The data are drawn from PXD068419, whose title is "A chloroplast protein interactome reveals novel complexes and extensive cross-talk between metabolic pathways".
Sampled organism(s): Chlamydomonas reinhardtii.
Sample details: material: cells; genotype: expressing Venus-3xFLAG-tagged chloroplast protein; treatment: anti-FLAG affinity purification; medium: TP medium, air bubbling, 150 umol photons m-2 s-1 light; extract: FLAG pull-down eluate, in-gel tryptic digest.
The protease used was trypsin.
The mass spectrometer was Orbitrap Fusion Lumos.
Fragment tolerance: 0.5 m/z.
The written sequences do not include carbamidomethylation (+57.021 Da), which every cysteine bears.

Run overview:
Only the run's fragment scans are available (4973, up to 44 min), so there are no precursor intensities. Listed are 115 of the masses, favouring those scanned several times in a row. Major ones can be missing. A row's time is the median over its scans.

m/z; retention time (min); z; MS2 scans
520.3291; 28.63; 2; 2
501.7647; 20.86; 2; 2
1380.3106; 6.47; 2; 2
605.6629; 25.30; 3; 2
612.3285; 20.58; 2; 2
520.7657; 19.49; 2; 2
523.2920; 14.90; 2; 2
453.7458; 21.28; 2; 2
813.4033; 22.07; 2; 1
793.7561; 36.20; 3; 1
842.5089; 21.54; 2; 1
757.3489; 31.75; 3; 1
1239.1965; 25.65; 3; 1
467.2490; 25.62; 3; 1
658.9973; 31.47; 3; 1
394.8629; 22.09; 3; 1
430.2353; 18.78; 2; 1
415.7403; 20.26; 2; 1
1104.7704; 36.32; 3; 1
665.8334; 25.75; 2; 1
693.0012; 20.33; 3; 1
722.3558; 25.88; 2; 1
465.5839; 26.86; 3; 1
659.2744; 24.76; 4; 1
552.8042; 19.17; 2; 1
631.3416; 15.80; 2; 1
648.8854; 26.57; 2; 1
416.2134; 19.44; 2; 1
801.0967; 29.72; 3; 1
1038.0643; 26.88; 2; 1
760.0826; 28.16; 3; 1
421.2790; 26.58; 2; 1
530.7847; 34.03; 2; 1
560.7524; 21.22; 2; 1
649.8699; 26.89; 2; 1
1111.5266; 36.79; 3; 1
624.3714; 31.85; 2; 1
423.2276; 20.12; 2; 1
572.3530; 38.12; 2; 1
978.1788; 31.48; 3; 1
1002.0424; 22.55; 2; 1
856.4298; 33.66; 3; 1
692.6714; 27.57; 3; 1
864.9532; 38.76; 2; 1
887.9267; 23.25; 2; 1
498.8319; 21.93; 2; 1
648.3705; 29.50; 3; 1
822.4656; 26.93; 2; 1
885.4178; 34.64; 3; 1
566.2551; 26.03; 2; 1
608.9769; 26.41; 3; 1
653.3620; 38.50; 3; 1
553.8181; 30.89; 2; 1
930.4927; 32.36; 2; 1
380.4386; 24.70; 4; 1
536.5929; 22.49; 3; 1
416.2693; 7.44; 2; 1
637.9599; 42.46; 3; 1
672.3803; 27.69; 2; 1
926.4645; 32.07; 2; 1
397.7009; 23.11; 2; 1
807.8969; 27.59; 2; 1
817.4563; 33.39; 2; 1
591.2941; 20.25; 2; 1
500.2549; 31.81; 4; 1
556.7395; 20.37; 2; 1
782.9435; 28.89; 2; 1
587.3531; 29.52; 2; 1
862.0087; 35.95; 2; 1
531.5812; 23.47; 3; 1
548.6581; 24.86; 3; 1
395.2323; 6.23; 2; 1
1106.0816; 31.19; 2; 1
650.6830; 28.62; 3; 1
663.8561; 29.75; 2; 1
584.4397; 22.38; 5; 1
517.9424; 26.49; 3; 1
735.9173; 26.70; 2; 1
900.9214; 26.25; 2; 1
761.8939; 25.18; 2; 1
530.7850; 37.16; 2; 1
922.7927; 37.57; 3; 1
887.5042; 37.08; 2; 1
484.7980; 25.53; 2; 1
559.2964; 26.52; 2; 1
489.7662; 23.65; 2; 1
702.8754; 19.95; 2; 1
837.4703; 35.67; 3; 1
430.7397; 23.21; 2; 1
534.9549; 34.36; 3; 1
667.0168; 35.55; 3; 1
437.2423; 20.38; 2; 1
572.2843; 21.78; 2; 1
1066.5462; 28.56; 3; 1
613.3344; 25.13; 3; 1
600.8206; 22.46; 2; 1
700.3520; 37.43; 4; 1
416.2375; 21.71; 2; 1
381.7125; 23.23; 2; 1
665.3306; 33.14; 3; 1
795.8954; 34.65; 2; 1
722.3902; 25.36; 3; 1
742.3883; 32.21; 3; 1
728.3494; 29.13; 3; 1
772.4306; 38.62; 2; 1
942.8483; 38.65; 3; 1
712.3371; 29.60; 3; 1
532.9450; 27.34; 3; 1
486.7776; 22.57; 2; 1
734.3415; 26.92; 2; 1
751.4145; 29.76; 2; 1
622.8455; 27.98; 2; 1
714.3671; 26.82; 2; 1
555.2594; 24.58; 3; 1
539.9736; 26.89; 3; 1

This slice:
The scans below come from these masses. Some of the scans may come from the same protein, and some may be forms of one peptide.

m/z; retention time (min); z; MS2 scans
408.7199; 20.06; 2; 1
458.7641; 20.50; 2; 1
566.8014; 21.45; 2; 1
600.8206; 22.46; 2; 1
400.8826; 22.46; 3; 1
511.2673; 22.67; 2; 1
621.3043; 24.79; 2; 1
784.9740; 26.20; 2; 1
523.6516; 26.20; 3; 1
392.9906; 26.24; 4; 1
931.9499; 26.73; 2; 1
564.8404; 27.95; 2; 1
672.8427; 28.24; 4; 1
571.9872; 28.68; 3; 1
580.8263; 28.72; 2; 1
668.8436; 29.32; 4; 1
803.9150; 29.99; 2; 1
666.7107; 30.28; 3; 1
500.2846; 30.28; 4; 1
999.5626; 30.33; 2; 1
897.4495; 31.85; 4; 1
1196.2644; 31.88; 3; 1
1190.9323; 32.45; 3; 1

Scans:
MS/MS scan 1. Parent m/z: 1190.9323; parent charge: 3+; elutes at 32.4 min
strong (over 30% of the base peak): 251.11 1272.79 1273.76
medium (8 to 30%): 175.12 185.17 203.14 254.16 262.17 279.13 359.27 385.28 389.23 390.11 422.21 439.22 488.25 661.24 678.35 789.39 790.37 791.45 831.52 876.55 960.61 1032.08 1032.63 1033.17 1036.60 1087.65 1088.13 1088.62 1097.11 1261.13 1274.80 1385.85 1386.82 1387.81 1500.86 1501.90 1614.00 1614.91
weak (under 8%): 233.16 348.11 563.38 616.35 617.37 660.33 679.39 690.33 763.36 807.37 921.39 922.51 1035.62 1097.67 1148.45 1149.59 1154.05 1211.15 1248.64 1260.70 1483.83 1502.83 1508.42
Peak identities: 175.12 y1 +R; 359.27 y3 +AI; 488.25 y4 +E; 617.37 y5 +E; 831.52 y7 +TL; 960.61 y8 +E; 1088.62 y9 +K; 1272.79 y11 +PS; 1385.85 y12 +I; 1500.86 y13 +D; 1614.00 y14 +L; 1032.08 y18^2; 1154.05 y20^2 +DE; 279.13 b2 +FM; 439.22 b3 +C; 1483.83 y13-NH3; 1087.65 y19-H2O^2; 422.21 b3-NH3; 921.39 b8-H2O; 922.51 b8-NH3; 1035.62 b9-NH3; 251.11 a2; 1273.76 y11+i; 1386.82 y12+i; 1501.90 y13+i; 1614.91 y14+i
Candidate sequences: {"FMCTQGTLLVLDEPTNHLDIPSKETLEEAIR": 0.99}
From: ABC transporter domain-containing protein (CHLRE_08g372250v5, A0A2K3DH98)

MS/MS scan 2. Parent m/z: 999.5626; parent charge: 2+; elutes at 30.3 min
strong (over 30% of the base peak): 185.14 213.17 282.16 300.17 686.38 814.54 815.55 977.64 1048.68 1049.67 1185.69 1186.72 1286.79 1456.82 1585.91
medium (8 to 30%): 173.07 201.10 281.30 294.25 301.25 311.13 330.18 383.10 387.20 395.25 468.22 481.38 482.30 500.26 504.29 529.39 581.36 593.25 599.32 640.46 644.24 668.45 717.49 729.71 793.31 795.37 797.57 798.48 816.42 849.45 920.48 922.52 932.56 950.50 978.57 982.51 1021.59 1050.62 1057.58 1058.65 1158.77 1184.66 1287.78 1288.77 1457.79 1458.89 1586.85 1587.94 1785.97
Peak identities: 294.25 y2 +FK; 504.29 y4 +PL; 717.49 y6 +GR; 814.54 y7 +P; 977.64 y8 +Y; 1048.68 y9 +A; 1185.69 y10 +H; 1286.79 y11 +T; 644.24 y11^2; 1456.82 y13 +GL; 1585.91 y14 +E; 1785.97 y16 +SI; 213.17 b2 +VL; 300.17 b3 +S; 599.32 b6 +IEG; 950.50 b9 +LTH; 1021.59 b10 +A; 1184.66 b11 +Y; 797.57 y7-NH3; 282.16 b3-H2O; 395.25 b4-H2O; 581.36 b6-H2O; 795.37 b8-H2O; 932.56 b9-H2O; 185.14 a2; 798.48 y7-NH3+i; 815.55 y7+i; 978.57 y8+i; 1049.67 y9+i; 1186.72 y10+i; 1287.78 y11+i; 1457.79 y13+i; 1586.85 y14+i
Candidate sequences: {"VLSIEGLTHAYPGRPLFK": 0.99}
From: ABC transporter domain-containing protein (CHLRE_08g372250v5, A0A2K3DH98)

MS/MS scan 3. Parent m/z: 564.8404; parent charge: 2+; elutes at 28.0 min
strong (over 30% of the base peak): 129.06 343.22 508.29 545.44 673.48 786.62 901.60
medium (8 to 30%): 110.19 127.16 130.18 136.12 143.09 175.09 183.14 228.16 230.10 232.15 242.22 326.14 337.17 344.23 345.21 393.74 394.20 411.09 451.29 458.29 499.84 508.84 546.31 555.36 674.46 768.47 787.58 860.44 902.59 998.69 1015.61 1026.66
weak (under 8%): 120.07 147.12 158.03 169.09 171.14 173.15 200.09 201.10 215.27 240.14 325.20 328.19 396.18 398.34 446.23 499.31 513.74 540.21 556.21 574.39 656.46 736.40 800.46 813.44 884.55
Peak identities: 175.09 y1 +R; 232.15 y2 +G; 345.21 y3 +L; 458.29 y4 +L; 545.44 y5 +S; 673.48 y6 +K; 337.17 y6^2; 786.62 y7 +L; 393.74 y7^2; 901.60 y8 +D; 451.29 y8^2; 1015.61 y9 +N; 508.29 y9^2; 228.16 b2 +LN; 343.22 b3 +D; 158.03 y1-NH3; 215.27 y2-NH3; 328.19 y3-NH3; 656.46 y6-NH3; 884.55 y8-NH3; 499.31 y9-H2O^2; 325.20 b3-H2O; 326.14 b3-NH3; 200.09 a2; 546.31 y5+i; 674.46 y6+i; 787.58 y7+i; 902.59 y8+i
Candidate sequences: {"LNDLKSLLGR": 0.99}
From: ABC transporter domain-containing protein (CHLRE_08g372250v5, A0A2K3DH98)

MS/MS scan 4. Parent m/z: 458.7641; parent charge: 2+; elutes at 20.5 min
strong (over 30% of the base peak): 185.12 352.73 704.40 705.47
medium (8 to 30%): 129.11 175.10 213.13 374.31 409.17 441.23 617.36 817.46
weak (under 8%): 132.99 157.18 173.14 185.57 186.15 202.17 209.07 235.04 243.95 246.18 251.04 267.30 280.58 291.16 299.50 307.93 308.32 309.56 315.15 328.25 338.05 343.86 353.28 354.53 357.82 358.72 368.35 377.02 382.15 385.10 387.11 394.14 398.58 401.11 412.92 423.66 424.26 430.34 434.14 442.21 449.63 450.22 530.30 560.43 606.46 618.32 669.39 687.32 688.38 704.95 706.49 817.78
Peak identities: 175.10 y1 +R; 246.18 y2 +A; 374.31 y3 +K; 617.36 y6 +GGE; 704.40 y7 +S; 352.73 y7^2; 817.46 y8 +L; 409.17 y8^2; 213.13 b2 +VL; 687.32 y7-NH3; 185.12 a2; 618.32 y6+i; 688.38 y7-NH3+i
Candidate sequences: {"VLSGGEKAR": 0.98}
From: ABC transporter domain-containing protein (CHLRE_08g372250v5, A0A2K3DH98)

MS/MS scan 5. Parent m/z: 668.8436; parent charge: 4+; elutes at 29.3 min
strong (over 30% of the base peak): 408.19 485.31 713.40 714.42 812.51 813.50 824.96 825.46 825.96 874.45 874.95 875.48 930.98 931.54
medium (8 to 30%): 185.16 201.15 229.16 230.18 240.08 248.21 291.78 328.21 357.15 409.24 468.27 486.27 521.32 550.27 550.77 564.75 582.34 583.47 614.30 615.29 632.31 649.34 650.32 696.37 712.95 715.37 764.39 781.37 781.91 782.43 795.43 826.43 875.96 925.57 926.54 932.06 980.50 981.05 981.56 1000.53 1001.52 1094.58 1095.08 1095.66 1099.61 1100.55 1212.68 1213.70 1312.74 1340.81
Peak identities: 248.21 y2 +TK; 408.19 y3 +C; 521.32 y4 +L; 649.34 y5 +Q; 764.39 y6 +D; 712.95 y11^2; 781.37 y12^2 +H; 874.45 y14^2 +VS; 583.47 y14^3; 930.98 y15^2 +I; 980.50 y16^2 +V; 485.31 b4; 582.34 b5 +P; 291.78 b5^2; 713.40 b6 +M; 357.15 b6^2; 812.51 b7 +V; 925.57 b8 +I; 632.31 y5-NH3; 468.27 b4-NH3; 696.37 b6-NH3; 795.43 b7-NH3; 229.16 a2; 824.96 y13^2 or b14^2; 1094.58 y18^2 or b10-NH3; 409.24 y3+i; 486.27 b4+i; 650.32 y5+i; 714.42 b6+i; 813.50 b7+i; 926.54 b8+i
Candidate sequences: {"KQEVPMVIVSHDREFLDQLCTK": 0.99}
From: ABC transporter domain-containing protein (CHLRE_08g372250v5, A0A2K3DH98)

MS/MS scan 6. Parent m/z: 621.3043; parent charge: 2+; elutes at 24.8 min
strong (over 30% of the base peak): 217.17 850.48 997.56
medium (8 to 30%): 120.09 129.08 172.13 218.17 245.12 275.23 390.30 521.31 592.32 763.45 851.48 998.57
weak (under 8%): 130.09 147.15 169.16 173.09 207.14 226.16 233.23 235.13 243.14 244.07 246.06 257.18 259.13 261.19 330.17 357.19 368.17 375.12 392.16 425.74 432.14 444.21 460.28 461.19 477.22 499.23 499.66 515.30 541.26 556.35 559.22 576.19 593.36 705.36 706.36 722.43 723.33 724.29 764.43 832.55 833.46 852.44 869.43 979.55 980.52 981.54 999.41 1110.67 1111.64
Peak identities: 147.15 y1 +K; 275.23 y2 +K; 390.30 y3 +D; 521.31 y4 +M; 592.32 y5 +A; 706.36 y6 +N; 763.45 y7 +G; 850.48 y8 +S; 425.74 y8^2; 997.56 y9 +F; 1110.67 y10 +L; 245.12 b2 +ML; 392.16 b3 +F; 852.44 b8; 129.08 y1-H2O; 257.18 y2-H2O; 833.46 y8-NH3; 979.55 y9-H2O; 980.52 y9-NH3; 217.17 a2; 120.09 Imm-F; 593.36 y5+i; 764.43 y7+i; 851.48 y8+i; 981.54 y9-NH3+i; 998.57 y9+i; 1111.64 y10+i
Candidate sequences: {"MLFSGNAMDKK": 0.99}
From: ABC transporter domain-containing protein (CHLRE_08g372250v5, A0A2K3DH98)

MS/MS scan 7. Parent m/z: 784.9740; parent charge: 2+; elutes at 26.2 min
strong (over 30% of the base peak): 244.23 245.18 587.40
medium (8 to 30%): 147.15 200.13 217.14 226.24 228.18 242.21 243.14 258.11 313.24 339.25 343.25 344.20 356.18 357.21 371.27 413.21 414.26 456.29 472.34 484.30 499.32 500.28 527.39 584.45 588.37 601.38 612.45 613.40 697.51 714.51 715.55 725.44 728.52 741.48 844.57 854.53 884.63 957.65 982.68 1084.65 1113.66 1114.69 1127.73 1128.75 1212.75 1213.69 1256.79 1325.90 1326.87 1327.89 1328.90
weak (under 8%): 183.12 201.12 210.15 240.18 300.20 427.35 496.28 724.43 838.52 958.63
Peak identities: 147.15 y1 +K; 244.23 y2 +P; 343.25 y3 +V; 587.40 y5 +PF; 715.55 y6 +K; 844.57 y7 +E; 957.65 y8 +I; 1127.73 y10 +GL; 1256.79 y11 +E; 1327.89 y12 +A; 728.52 y13^2 +K; 242.21 b2 +IK; 313.24 b3 +A; 499.32 b5 +EG; 612.45 b6 +L; 725.44 b7 +I; 854.53 b8 +E; 982.68 b9 +K; 1325.90 b12 +PFV; 226.24 y2-H2O; 472.34 y4-H2O; 584.45 a6; 697.51 y6-H2O or a7; 588.37 y5+i; 958.63 y8+i; 1128.75 y10+i; 1326.87 b12+i; 1328.90 y12+i
Candidate sequences: {"IKAEGLIEKPFVPK": 0.99}
From: ABC transporter domain-containing protein (CHLRE_08g372250v5, A0A2K3DH98)

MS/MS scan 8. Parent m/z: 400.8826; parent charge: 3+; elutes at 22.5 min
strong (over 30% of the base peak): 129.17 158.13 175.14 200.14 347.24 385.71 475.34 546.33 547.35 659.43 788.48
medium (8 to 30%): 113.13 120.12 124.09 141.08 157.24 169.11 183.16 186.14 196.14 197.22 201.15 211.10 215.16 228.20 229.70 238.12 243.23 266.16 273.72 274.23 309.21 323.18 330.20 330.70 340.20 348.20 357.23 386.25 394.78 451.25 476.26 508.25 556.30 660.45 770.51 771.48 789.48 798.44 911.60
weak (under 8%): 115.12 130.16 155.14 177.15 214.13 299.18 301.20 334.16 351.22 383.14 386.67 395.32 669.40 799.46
Peak identities: 175.14 y1 +R; 347.24 y3 +GD; 475.34 y4 +K; 546.33 y5 +A; 273.72 y5^2; 183.16 y5^3; 659.43 y6 +I; 788.48 y7 +E; 394.78 y7^2; 451.25 y8^2 +L; 301.20 y8^3; 508.25 y9^2 +N; 186.14 b2 +NA; 911.60 b9; 770.51 y7-H2O; 169.11 b2-NH3; 158.13 a2; 330.20 y6^2 or y3-NH3; 476.26 y4+i; 547.35 y5+i; 660.45 y6+i; 789.48 y7+i
Candidate sequences: {"NANLEIAKGDR": 0.99}
From: ABC transporter domain-containing protein (CHLRE_08g372250v5, A0A2K3DH98)

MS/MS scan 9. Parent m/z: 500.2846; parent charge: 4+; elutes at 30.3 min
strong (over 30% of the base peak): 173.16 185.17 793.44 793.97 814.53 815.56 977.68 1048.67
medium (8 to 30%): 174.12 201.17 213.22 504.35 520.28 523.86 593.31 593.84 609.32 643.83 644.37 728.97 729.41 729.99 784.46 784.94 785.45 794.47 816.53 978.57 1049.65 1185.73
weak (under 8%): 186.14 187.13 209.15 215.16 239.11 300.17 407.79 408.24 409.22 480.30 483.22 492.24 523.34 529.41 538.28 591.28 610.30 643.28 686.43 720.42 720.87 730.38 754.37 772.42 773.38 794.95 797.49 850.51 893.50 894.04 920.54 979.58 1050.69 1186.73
The same neutral mass as scan 2, in a different charge state and at about the same time. Shared peaks include scan 2's b2, b3, y4, y7, y8, y9, y10 and y11^2.
Peak identities: 504.35 y4; 814.53 y7 +PGR; 977.68 y8 +Y; 1048.67 y9 +A; 1185.73 y10 +H; 643.83 y11^2 +T; 728.97 y13^2 +GL; 793.44 y14^2 +E; 893.50 y16^2 +SI; 213.22 b2 +VL; 300.17 b3 +S; 797.49 y7-NH3; 784.46 y14-H2O^2; 185.17 a2; 593.31 y10^2 or b11^2; 815.56 y7+i; 978.57 y8+i; 1049.65 y9+i; 1186.73 y10+i
Candidate sequences: {"VLSIEGLTHAYPGRPLFK": 0.99}
From: ABC transporter domain-containing protein (CHLRE_08g372250v5, A0A2K3DH98)

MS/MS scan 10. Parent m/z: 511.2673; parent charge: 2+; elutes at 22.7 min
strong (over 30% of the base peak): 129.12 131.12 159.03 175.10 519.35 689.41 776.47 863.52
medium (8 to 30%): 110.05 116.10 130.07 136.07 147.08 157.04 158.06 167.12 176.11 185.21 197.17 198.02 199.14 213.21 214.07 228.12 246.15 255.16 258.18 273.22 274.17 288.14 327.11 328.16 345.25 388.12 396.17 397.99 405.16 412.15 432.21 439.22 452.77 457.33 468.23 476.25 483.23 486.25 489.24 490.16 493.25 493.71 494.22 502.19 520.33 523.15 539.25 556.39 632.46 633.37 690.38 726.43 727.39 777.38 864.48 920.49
Peak identities: 175.10 y1 +R; 288.14 y2 +I; 345.25 y3 +G; 432.21 y4 +S; 519.35 y5 +S; 632.46 y6 +I; 689.41 y7 +G; 776.47 y8 +S; 863.52 y9 +S; 920.49 y10 +G; 159.03 b2 +TG; 246.15 b3 +S; 228.12 b3-H2O; 131.12 a2; 520.33 y5+i; 690.38 y7+i; 777.38 y8+i; 864.48 y9+i
Candidate sequences: {"TGSSGISSGIR": 0.99}
From: ABC transporter domain-containing protein (CHLRE_08g372250v5, A0A2K3DH98)

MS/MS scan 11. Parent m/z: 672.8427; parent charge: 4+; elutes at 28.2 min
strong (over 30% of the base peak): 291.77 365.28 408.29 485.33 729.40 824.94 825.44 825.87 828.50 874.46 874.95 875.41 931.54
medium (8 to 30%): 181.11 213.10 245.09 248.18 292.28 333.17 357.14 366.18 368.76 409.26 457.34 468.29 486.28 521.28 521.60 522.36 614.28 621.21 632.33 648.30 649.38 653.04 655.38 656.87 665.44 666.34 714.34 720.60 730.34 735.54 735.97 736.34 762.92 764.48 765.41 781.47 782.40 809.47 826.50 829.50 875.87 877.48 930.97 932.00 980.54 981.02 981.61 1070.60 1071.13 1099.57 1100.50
Against scan 5, this peptide measures about 16.00 Da heavier. Recurring here: scan 5's y3, y4, y5, y6, y12^2, y14^2, y15^2 and y16^2. Shifted by that mass, divided by the ion's charge: that scan's b6 to 729.40, b6^2 to 365.28, b7 to 828.50.
Peak identities: 248.18 y2 +TK; 408.29 y3 +C; 521.28 y4 +L; 649.38 y5 +Q; 764.48 y6 +D; 877.48 y7 +L; 655.38 y10^2 +REF; 781.47 y12^2 +HD; 824.94 y13^2 +S; 874.46 y14^2 +V; 930.97 y15^2 +I; 980.54 y16^2 +V; 485.33 b4; 291.77 b5^2 +P; 729.40 b6 +M(+15.99); 365.28 b6^2; 828.50 b7 +V; 632.33 y5-NH3; 468.29 b4-NH3; 457.34 a4; 409.26 y3+i; 486.28 b4+i; 765.41 y6+i; 829.50 b7+i
Candidate sequences: {"KQEVPM(+15.99)VIVSHDREFLDQLCTK": 0.99}
From: ABC transporter domain-containing protein (CHLRE_08g372250v5, A0A2K3DH98)

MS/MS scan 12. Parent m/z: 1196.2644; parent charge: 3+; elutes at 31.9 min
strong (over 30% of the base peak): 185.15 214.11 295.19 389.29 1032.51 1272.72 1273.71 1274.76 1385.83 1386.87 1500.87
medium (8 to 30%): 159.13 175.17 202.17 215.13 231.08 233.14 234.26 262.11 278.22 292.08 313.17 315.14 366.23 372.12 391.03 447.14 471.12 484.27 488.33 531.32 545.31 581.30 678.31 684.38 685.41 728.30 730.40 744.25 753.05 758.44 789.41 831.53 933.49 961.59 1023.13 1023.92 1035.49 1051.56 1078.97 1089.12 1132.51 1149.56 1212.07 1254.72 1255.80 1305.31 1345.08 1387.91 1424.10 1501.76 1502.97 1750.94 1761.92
Against scan 1, this peptide measures about 16.00 Da heavier. Recurring here: that scan's y1, y4, y7, y11, y12, y13 and y18^2. Moved by the same mass: scan 1's b2 to 295.19.
Peak identities: 175.17 y1 +R; 488.33 y4 +EAI; 730.40 y6 +LE; 831.53 y7 +T; 1272.72 y11; 1385.83 y12 +I; 1500.87 y13 +D; 1750.94 y15 +HL; 933.49 y16^2 +N; 1032.51 y18^2 +PT; 1424.10 y25^2; 295.19 b2 +FM(+15.99); 684.38 b5 +CTQ; 1254.72 y11-H2O; 1255.80 y11-NH3; 1023.13 y18-H2O^2; 1051.56 b9-NH3; 1305.31 b23-H2O^2; 1386.87 y12+i; 1501.76 y13+i
Candidate sequences: {"FM(+15.99)CTQGTLLVLDEPTNHLDIPSKETLEEAIR": 0.90}
From: ABC transporter domain-containing protein (CHLRE_08g372250v5, A0A2K3DH98)

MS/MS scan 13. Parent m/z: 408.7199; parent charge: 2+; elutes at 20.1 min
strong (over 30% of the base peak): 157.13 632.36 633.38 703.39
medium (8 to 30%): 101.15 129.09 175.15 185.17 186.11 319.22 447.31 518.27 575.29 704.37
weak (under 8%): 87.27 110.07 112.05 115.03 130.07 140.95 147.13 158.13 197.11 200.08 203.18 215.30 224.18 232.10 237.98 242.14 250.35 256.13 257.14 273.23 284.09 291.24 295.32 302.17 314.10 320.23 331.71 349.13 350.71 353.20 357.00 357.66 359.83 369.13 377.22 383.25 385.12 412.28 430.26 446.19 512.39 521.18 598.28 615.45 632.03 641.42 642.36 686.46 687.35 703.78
Peak identities: 175.15 y1 +R; 232.10 y2 +G; 319.22 y3 +S; 447.31 y4 +Q; 518.27 y5 +A; 575.29 y6 +G; 632.36 y7 +G; 703.39 y8 +A; 185.17 b2 +LA; 242.14 b3 +G; 642.36 b8; 302.17 y3-NH3; 430.26 y4-NH3; 157.13 a2; 633.38 y7+i
Candidate sequences: {"LAGGAQSGR": 0.99}
From: ABC transporter domain-containing protein (CHLRE_08g372250v5, A0A2K3DH98)

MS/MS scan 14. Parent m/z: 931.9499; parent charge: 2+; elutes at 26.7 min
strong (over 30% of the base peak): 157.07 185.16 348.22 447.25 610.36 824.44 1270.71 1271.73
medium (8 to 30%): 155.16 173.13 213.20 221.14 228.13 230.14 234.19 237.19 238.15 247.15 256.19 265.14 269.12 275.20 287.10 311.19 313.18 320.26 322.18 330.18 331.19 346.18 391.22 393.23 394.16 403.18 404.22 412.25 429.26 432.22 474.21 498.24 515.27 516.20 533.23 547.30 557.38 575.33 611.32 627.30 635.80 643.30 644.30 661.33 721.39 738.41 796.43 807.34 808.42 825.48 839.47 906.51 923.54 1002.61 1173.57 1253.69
Peak identities: 234.19 y2 +SK; 348.22 y3 +N; 447.25 y4 +V; 610.36 y5 +Y; 738.41 y6 +Q; 839.47 y7 +T; 1002.61 y8 +Y; 1173.57 y10 +GN; 1270.71 y11 +P; 635.80 y11^2; 157.07 b2 +GV; 228.13 b3 +A; 1253.69 b12; 330.18 y3-H2O; 331.19 y3-NH3; 429.26 y4-H2O; 721.39 y6-NH3; 311.19 b4-H2O; 412.25 b5-H2O; 575.33 b6-H2O; 611.32 y5+i; 1271.73 y11+i
Candidate sequences: {"GVATTYPGNYTQYVNSK": 0.99}
From: ABC transporter domain-containing protein (CHLRE_08g372250v5, A0A2K3DH98)

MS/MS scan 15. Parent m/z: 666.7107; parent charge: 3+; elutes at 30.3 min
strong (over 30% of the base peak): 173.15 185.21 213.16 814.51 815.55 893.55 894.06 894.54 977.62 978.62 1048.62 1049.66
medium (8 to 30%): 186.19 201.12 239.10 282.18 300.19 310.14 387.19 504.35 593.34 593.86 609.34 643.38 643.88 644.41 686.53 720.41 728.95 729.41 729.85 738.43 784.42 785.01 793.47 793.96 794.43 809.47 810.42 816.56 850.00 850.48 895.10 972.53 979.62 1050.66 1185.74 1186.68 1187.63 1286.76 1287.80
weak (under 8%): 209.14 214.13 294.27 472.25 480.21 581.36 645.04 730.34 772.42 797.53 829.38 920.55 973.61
Same neutral mass as scan 2, at another charge and at about the same time. The peaks in common include scan 2's y2, y4, y7, y8, y9, y10, y11 and y11^2.
Peak identities: 294.27 y2 +FK; 504.35 y4 +PL; 814.51 y7 +PGR; 977.62 y8 +Y; 1048.62 y9 +A; 1185.74 y10 +H; 1286.76 y11 +T; 643.88 y11^2; 728.95 y13^2 +GL; 793.47 y14^2 +E; 850.00 y15^2 +I; 893.55 y16^2 +S; 213.16 b2 +VL; 300.19 b3 +S; 643.38 y5-NH3; 797.53 y7-NH3; 784.42 y14-H2O^2; 282.18 b3-H2O; 581.36 b6-H2O; 185.21 a2; 815.55 y7+i; 978.62 y8+i; 1049.66 y9+i; 1186.68 y10+i; 1287.80 y11+i
Candidate sequences: {"VLSIEGLTHAYPGRPLFK": 0.99}
From: ABC transporter domain-containing protein (CHLRE_08g372250v5, A0A2K3DH98)

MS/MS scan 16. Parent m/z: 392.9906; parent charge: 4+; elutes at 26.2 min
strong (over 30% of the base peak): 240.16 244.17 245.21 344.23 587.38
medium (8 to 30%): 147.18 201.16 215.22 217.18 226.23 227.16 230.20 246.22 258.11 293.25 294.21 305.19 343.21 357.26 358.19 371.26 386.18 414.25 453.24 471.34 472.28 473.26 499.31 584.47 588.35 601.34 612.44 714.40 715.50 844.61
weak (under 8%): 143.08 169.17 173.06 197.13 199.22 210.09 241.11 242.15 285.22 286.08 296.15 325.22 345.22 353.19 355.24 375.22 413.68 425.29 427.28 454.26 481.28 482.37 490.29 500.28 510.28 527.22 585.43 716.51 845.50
Same neutral mass as scan 7, at another charge and at about the same time. Recurring here: that scan's b5, b6, y1, y2, y3, y5, y6 and y7.
Peak identities: 147.18 y1 +K; 244.17 y2 +P; 343.21 y3 +V; 490.29 y4 +F; 587.38 y5 +P; 715.50 y6 +K; 844.61 y7 +E; 499.31 b5; 612.44 b6 +L; 226.23 y2-H2O; 325.22 y3-H2O; 472.28 y4-H2O; 425.29 b4-NH3; 481.28 b5-H2O; 285.22 a3; 471.34 a5; 588.35 y5+i; 716.51 y6+i
Candidate sequences: {"IKAEGLIEKPFVPK": 0.99}
From: ABC transporter domain-containing protein (CHLRE_08g372250v5, A0A2K3DH98)

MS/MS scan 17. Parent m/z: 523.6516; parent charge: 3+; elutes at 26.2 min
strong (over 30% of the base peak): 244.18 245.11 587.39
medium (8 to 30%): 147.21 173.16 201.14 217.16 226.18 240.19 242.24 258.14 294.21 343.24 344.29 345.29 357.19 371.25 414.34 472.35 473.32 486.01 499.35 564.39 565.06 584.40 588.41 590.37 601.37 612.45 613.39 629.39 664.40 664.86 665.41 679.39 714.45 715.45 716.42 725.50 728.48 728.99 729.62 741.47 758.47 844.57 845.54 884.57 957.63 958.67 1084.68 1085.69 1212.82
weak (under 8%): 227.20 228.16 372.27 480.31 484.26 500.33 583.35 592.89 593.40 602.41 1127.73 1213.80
The same neutral mass as scan 16, in a different charge state and at about the same time. Shared peaks include that scan's b5, b6, y1, y2, y3, y5, y6 and y7.
Peak identities: 147.21 y1 +K; 244.18 y2 +P; 343.24 y3 +V; 587.39 y5 +PF; 294.21 y5^2; 715.45 y6 +K; 844.57 y7 +E; 957.63 y8 +I; 1127.73 y10 +GL; 564.39 y10^2; 664.40 y12^2 +AE; 728.48 y13^2 +K; 242.24 b2 +IK; 499.35 b5 +AEG; 612.45 b6 +L; 725.50 b7 +I; 226.18 y2-H2O; 472.35 y4-H2O; 584.40 a6; 588.41 y5+i; 613.39 b6+i; 716.42 y6+i; 845.54 y7+i; 958.67 y8+i
Candidate sequences: {"IKAEGLIEKPFVPK": 0.99}
From: ABC transporter domain-containing protein (CHLRE_08g372250v5, A0A2K3DH98)

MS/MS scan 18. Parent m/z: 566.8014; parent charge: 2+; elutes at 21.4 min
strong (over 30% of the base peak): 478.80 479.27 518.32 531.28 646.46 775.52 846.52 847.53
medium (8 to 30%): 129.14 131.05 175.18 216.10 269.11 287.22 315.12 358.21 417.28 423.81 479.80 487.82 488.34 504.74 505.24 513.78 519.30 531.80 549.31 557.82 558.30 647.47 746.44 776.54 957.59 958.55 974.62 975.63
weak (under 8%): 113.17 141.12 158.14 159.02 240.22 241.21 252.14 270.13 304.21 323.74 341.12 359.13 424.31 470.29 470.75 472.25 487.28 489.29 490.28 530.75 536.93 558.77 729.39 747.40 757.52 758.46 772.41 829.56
Peak identities: 175.18 y1 +R; 304.21 y2 +E; 417.28 y3 +L; 518.32 y4 +T; 646.46 y5 +K; 323.74 y5^2; 775.52 y6 +E; 846.52 y7 +A; 423.81 y7^2; 974.62 y8 +Q; 487.82 y8^2; 531.28 y9^2 +S; 159.02 b2 +AS; 287.22 b3 +Q; 358.21 b4 +A; 487.28 b5 +E; 958.55 b9; 158.14 y1-NH3; 757.52 y6-H2O; 957.59 y8-NH3; 478.80 y8-H2O^2; 141.12 b2-H2O; 269.11 b3-H2O; 341.12 b4-NH3; 470.29 b5-NH3; 131.05 a2; 557.82 precursor-H2O^2; 519.30 y4+i; 647.47 y5+i; 776.54 y6+i; 847.53 y7+i; 975.63 y8+i
Candidate sequences: {"ASQAEKTLER": 0.99}
From: ABC transporter domain-containing protein (CHLRE_08g372250v5, A0A2K3DH98)

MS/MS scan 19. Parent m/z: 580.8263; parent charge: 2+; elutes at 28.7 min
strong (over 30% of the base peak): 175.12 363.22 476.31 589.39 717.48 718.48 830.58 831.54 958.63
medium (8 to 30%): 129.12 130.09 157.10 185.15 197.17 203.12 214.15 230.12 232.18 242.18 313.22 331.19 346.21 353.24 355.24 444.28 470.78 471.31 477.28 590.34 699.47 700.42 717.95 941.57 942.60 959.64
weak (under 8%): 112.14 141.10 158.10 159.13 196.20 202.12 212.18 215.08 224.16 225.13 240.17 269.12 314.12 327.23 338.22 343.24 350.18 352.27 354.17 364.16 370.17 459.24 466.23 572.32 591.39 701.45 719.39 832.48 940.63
Peak identities: 232.18 y2 +GR; 363.22 y3 +M; 476.31 y4 +I; 589.39 y5 +I; 717.48 y6 +Q; 830.58 y7 +L; 958.63 y8 +Q; 203.12 b2 +TT; 331.19 b3 +Q; 444.28 b4 +L; 157.10 y1-H2O; 214.15 y2-H2O; 346.21 y3-NH3; 459.24 y4-NH3; 699.47 y6-H2O; 700.42 y6-NH3; 940.63 y8-H2O; 941.57 y8-NH3; 185.15 b2-H2O; 313.22 b3-H2O; 175.12 y1 or a2; 364.16 y3+i; 477.28 y4+i; 590.34 y5+i; 701.45 y6-NH3+i; 831.54 y7+i; 942.60 y8-NH3+i; 959.64 y8+i
Candidate sequences: {"TTQLQIIMGR": 0.99}
From: ABC transporter domain-containing protein (CHLRE_08g372250v5, A0A2K3DH98)

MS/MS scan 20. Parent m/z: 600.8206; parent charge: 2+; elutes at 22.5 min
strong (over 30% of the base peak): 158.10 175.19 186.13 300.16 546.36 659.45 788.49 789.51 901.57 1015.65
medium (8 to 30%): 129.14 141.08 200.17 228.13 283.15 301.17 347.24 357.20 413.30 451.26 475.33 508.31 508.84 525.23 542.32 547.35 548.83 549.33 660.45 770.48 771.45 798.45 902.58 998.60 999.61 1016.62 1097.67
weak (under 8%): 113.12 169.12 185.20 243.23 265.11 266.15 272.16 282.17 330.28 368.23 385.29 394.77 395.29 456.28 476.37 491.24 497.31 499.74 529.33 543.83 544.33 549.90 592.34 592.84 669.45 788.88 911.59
The same neutral mass as scan 8, in a different charge state and at about the same time. Recurring here: that scan's y3, y4, y5, y6, y7, y7^2, y8^2 and y9^2.
Peak identities: 175.19 y1 +R; 347.24 y3 +GD; 475.33 y4 +K; 546.36 y5 +A; 659.45 y6 +I; 788.49 y7 +E; 394.77 y7^2; 901.57 y8 +L; 451.26 y8^2; 1015.65 y9 +N; 508.31 y9^2; 543.83 y10^2 +A; 186.13 b2 +NA; 300.16 b3 +N; 413.30 b4 +L; 542.32 b5 +E; 911.59 b9; 456.28 b9^2; 529.33 y5-NH3; 770.48 y7-H2O; 169.12 b2-NH3; 282.17 b3-H2O; 283.15 b3-NH3; 395.29 b4-H2O; 525.23 b5-NH3; 158.10 a2; 385.29 a4; 998.60 y9-NH3 or a10; 476.37 y4+i; 547.35 y5+i; 660.45 y6+i; 902.58 y8+i; 1016.62 y9+i
Candidate sequences: {"NANLEIAKGDR": 0.99}
From: ABC transporter domain-containing protein (CHLRE_08g372250v5, A0A2K3DH98)

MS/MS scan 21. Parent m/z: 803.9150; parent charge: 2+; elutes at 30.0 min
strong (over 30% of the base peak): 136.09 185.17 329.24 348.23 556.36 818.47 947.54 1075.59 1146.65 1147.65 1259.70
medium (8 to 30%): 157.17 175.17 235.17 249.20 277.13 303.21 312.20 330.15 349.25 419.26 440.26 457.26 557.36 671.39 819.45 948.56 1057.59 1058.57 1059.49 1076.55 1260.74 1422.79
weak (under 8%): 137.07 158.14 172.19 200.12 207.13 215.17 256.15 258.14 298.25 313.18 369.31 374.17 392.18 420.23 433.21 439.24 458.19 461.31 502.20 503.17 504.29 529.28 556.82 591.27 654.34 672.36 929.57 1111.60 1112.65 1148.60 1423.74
Peak identities: 175.17 y1 +R; 329.24 y3 +PG; 457.26 y4 +Q; 556.36 y5 +V; 671.39 y6 +D; 818.47 y7 +F; 947.54 y8 +E; 1075.59 y9 +Q; 1146.65 y10 +A; 1259.70 y11 +L; 1422.79 y12 +Y; 185.17 b2 +IA; 348.23 b3 +Y; 461.31 b4 +L; 215.17 y2-NH3; 312.20 y3-NH3; 439.24 y4-H2O; 440.26 y4-NH3; 654.34 y6-NH3; 929.57 y8-H2O; 1057.59 y9-H2O; 1058.57 y9-NH3; 529.28 y9-H2O^2; 433.21 a4; 157.17 a2 or y1-H2O; 136.09 Imm-Y; 458.19 y4+i; 672.36 y6+i; 819.45 y7+i; 948.56 y8+i; 1059.49 y9-NH3+i; 1076.55 y9+i; 1147.65 y10+i; 1260.74 y11+i; 1423.74 y12+i
Candidate sequences: {"IAYLAQEFDVQPGR": 0.99}
From: ABC transporter domain-containing protein (CHLRE_08g372250v5, A0A2K3DH98)

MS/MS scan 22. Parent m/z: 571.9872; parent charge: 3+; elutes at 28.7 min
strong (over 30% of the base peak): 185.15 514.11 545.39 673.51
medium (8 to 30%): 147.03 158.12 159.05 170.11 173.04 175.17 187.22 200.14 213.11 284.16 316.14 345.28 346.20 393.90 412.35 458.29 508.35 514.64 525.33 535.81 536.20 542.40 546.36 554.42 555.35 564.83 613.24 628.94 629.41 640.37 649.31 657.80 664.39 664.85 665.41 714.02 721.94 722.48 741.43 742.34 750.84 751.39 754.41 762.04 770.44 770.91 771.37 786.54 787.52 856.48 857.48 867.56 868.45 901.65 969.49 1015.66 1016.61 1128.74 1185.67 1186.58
Against scan 3, this peptide measures about 585.27 Da heavier. The peaks in common include scan 3's y3, y5, y6, y7, y7^2, y8 and y9.
Peak identities: 345.28 y3 +LGR; 545.39 y5 +SL; 673.51 y6 +K; 786.54 y7 +L; 393.90 y7^2; 901.65 y8 +D; 1015.66 y9 +N; 1128.74 y10 +L; 564.83 y10^2; 664.39 y12^2 +AK; 721.94 y13^2 +D; 158.12 y1-NH3 or b2-NH3; 175.17 y1 or b2; 458.29 b5 or y4; 514.11 y14^3 or b15^3; 628.94 y11^2 or b12^2; 770.44 b15^2 or y14^2; 546.36 y5+i; 787.52 y7+i; 1016.61 y9+i
Candidate sequences: {"SSPDAKLNDLKSLLGR": 0.99}
From: ABC transporter domain-containing protein (CHLRE_08g372250v5, A0A2K3DH98)

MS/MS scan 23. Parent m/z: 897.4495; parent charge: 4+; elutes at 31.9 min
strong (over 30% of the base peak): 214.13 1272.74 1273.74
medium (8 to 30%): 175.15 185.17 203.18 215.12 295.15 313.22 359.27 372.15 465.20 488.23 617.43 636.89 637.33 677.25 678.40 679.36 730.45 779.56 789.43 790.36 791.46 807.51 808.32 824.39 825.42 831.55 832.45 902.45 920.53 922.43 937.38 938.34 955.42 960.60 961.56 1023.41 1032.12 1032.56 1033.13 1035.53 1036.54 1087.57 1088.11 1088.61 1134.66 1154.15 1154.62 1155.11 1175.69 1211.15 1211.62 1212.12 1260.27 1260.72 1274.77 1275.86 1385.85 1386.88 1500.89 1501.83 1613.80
Same neutral mass as scan 12, at another charge and at about the same time. Shared peaks include scan 12's y1, y4, y6, y7, y11, y12, y13 and y18^2.
Peak identities: 175.15 y1 +R; 359.27 y3 +AI; 488.23 y4 +E; 617.43 y5 +E; 730.45 y6 +L; 831.55 y7 +T; 960.60 y8 +E; 1088.61 y9 +K; 1175.69 y10 +S; 1272.74 y11 +P; 636.89 y11^2; 1385.85 y12 +I; 1500.89 y13 +D; 1613.80 y14 +L; 1032.12 y18^2; 1154.15 y20^2 +DE; 1260.27 y22^2 +VL; 295.15 b2 +FM(+15.99); 955.42 b8; 824.39 b7-H2O; 937.38 b8-H2O; 807.51 y14^2 or y21^3; 825.42 b7-H2O+i; 832.45 y7+i; 961.56 y8+i; 1273.74 y11+i; 1386.88 y12+i; 1501.83 y13+i
Candidate sequences: {"FM(+15.99)CTQGTLLVLDEPTNHLDIPSKETLEEAIR": 0.99}
From: ABC transporter domain-containing protein (CHLRE_08g372250v5, A0A2K3DH98)

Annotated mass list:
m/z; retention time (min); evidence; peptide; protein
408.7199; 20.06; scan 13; LAGGAQSGR; ABC transporter domain-containing protein (A0A2K3DH98)
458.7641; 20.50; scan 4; VLSGGEKAR; ABC transporter domain-containing protein (A0A2K3DH98)
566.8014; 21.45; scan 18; ASQAEKTLER; ABC transporter domain-containing protein (A0A2K3DH98)
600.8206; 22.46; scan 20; NANLEIAKGDR; ABC transporter domain-containing protein (A0A2K3DH98)
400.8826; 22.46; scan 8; NANLEIAKGDR; ABC transporter domain-containing protein (A0A2K3DH98)
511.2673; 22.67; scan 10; TGSSGISSGIR; ABC transporter domain-containing protein (A0A2K3DH98)
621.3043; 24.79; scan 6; MLFSGNAMDKK; ABC transporter domain-containing protein (A0A2K3DH98)
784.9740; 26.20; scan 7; IKAEGLIEKPFVPK; ABC transporter domain-containing protein (A0A2K3DH98)
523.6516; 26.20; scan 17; IKAEGLIEKPFVPK; ABC transporter domain-containing protein (A0A2K3DH98)
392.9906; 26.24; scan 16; IKAEGLIEKPFVPK; ABC transporter domain-containing protein (A0A2K3DH98)
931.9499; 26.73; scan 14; GVATTYPGNYTQYVNSK; ABC transporter domain-containing protein (A0A2K3DH98)
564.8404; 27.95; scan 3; LNDLKSLLGR; ABC transporter domain-containing protein (A0A2K3DH98)
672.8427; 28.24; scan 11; KQEVPM(+15.99)VIVSHDREFLDQLCTK; ABC transporter domain-containing protein (A0A2K3DH98)
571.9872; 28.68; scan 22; SSPDAKLNDLKSLLGR; ABC transporter domain-containing protein (A0A2K3DH98)
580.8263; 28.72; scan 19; TTQLQIIMGR; ABC transporter domain-containing protein (A0A2K3DH98)
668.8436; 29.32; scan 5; KQEVPMVIVSHDREFLDQLCTK; ABC transporter domain-containing protein (A0A2K3DH98)
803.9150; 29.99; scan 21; IAYLAQEFDVQPGR; ABC transporter domain-containing protein (A0A2K3DH98)
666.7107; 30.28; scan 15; VLSIEGLTHAYPGRPLFK; ABC transporter domain-containing protein (A0A2K3DH98)
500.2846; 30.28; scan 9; VLSIEGLTHAYPGRPLFK; ABC transporter domain-containing protein (A0A2K3DH98)
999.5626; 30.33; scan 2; VLSIEGLTHAYPGRPLFK; ABC transporter domain-containing protein (A0A2K3DH98)
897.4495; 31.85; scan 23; FM(+15.99)CTQGTLLVLDEPTNHLDIPSKETLEEAIR; ABC transporter domain-containing protein (A0A2K3DH98)
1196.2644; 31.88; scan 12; FM(+15.99)CTQGTLLVLDEPTNHLDIPSKETLEEAIR; ABC transporter domain-containing protein (A0A2K3DH98)
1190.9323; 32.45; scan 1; FMCTQGTLLVLDEPTNHLDIPSKETLEEAIR; ABC transporter domain-containing protein (A0A2K3DH98)

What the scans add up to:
- Scans 1, 2, 3, 4, 5, 6, 7, 8, 9, 10, 11, 12, 13, 14, 15, 16, 17, 18, 19, 20, 21, 22 and 23: 15 peptides of ABC transporter domain-containing protein (CHLRE_08g372250v5, A0A2K3DH98). These scans cover residues 109-119, 157-166, 183-196, 324-345, 352-368, 396-428, 444-472, 534-560, 563-571 and 577-607 of its 706 residues.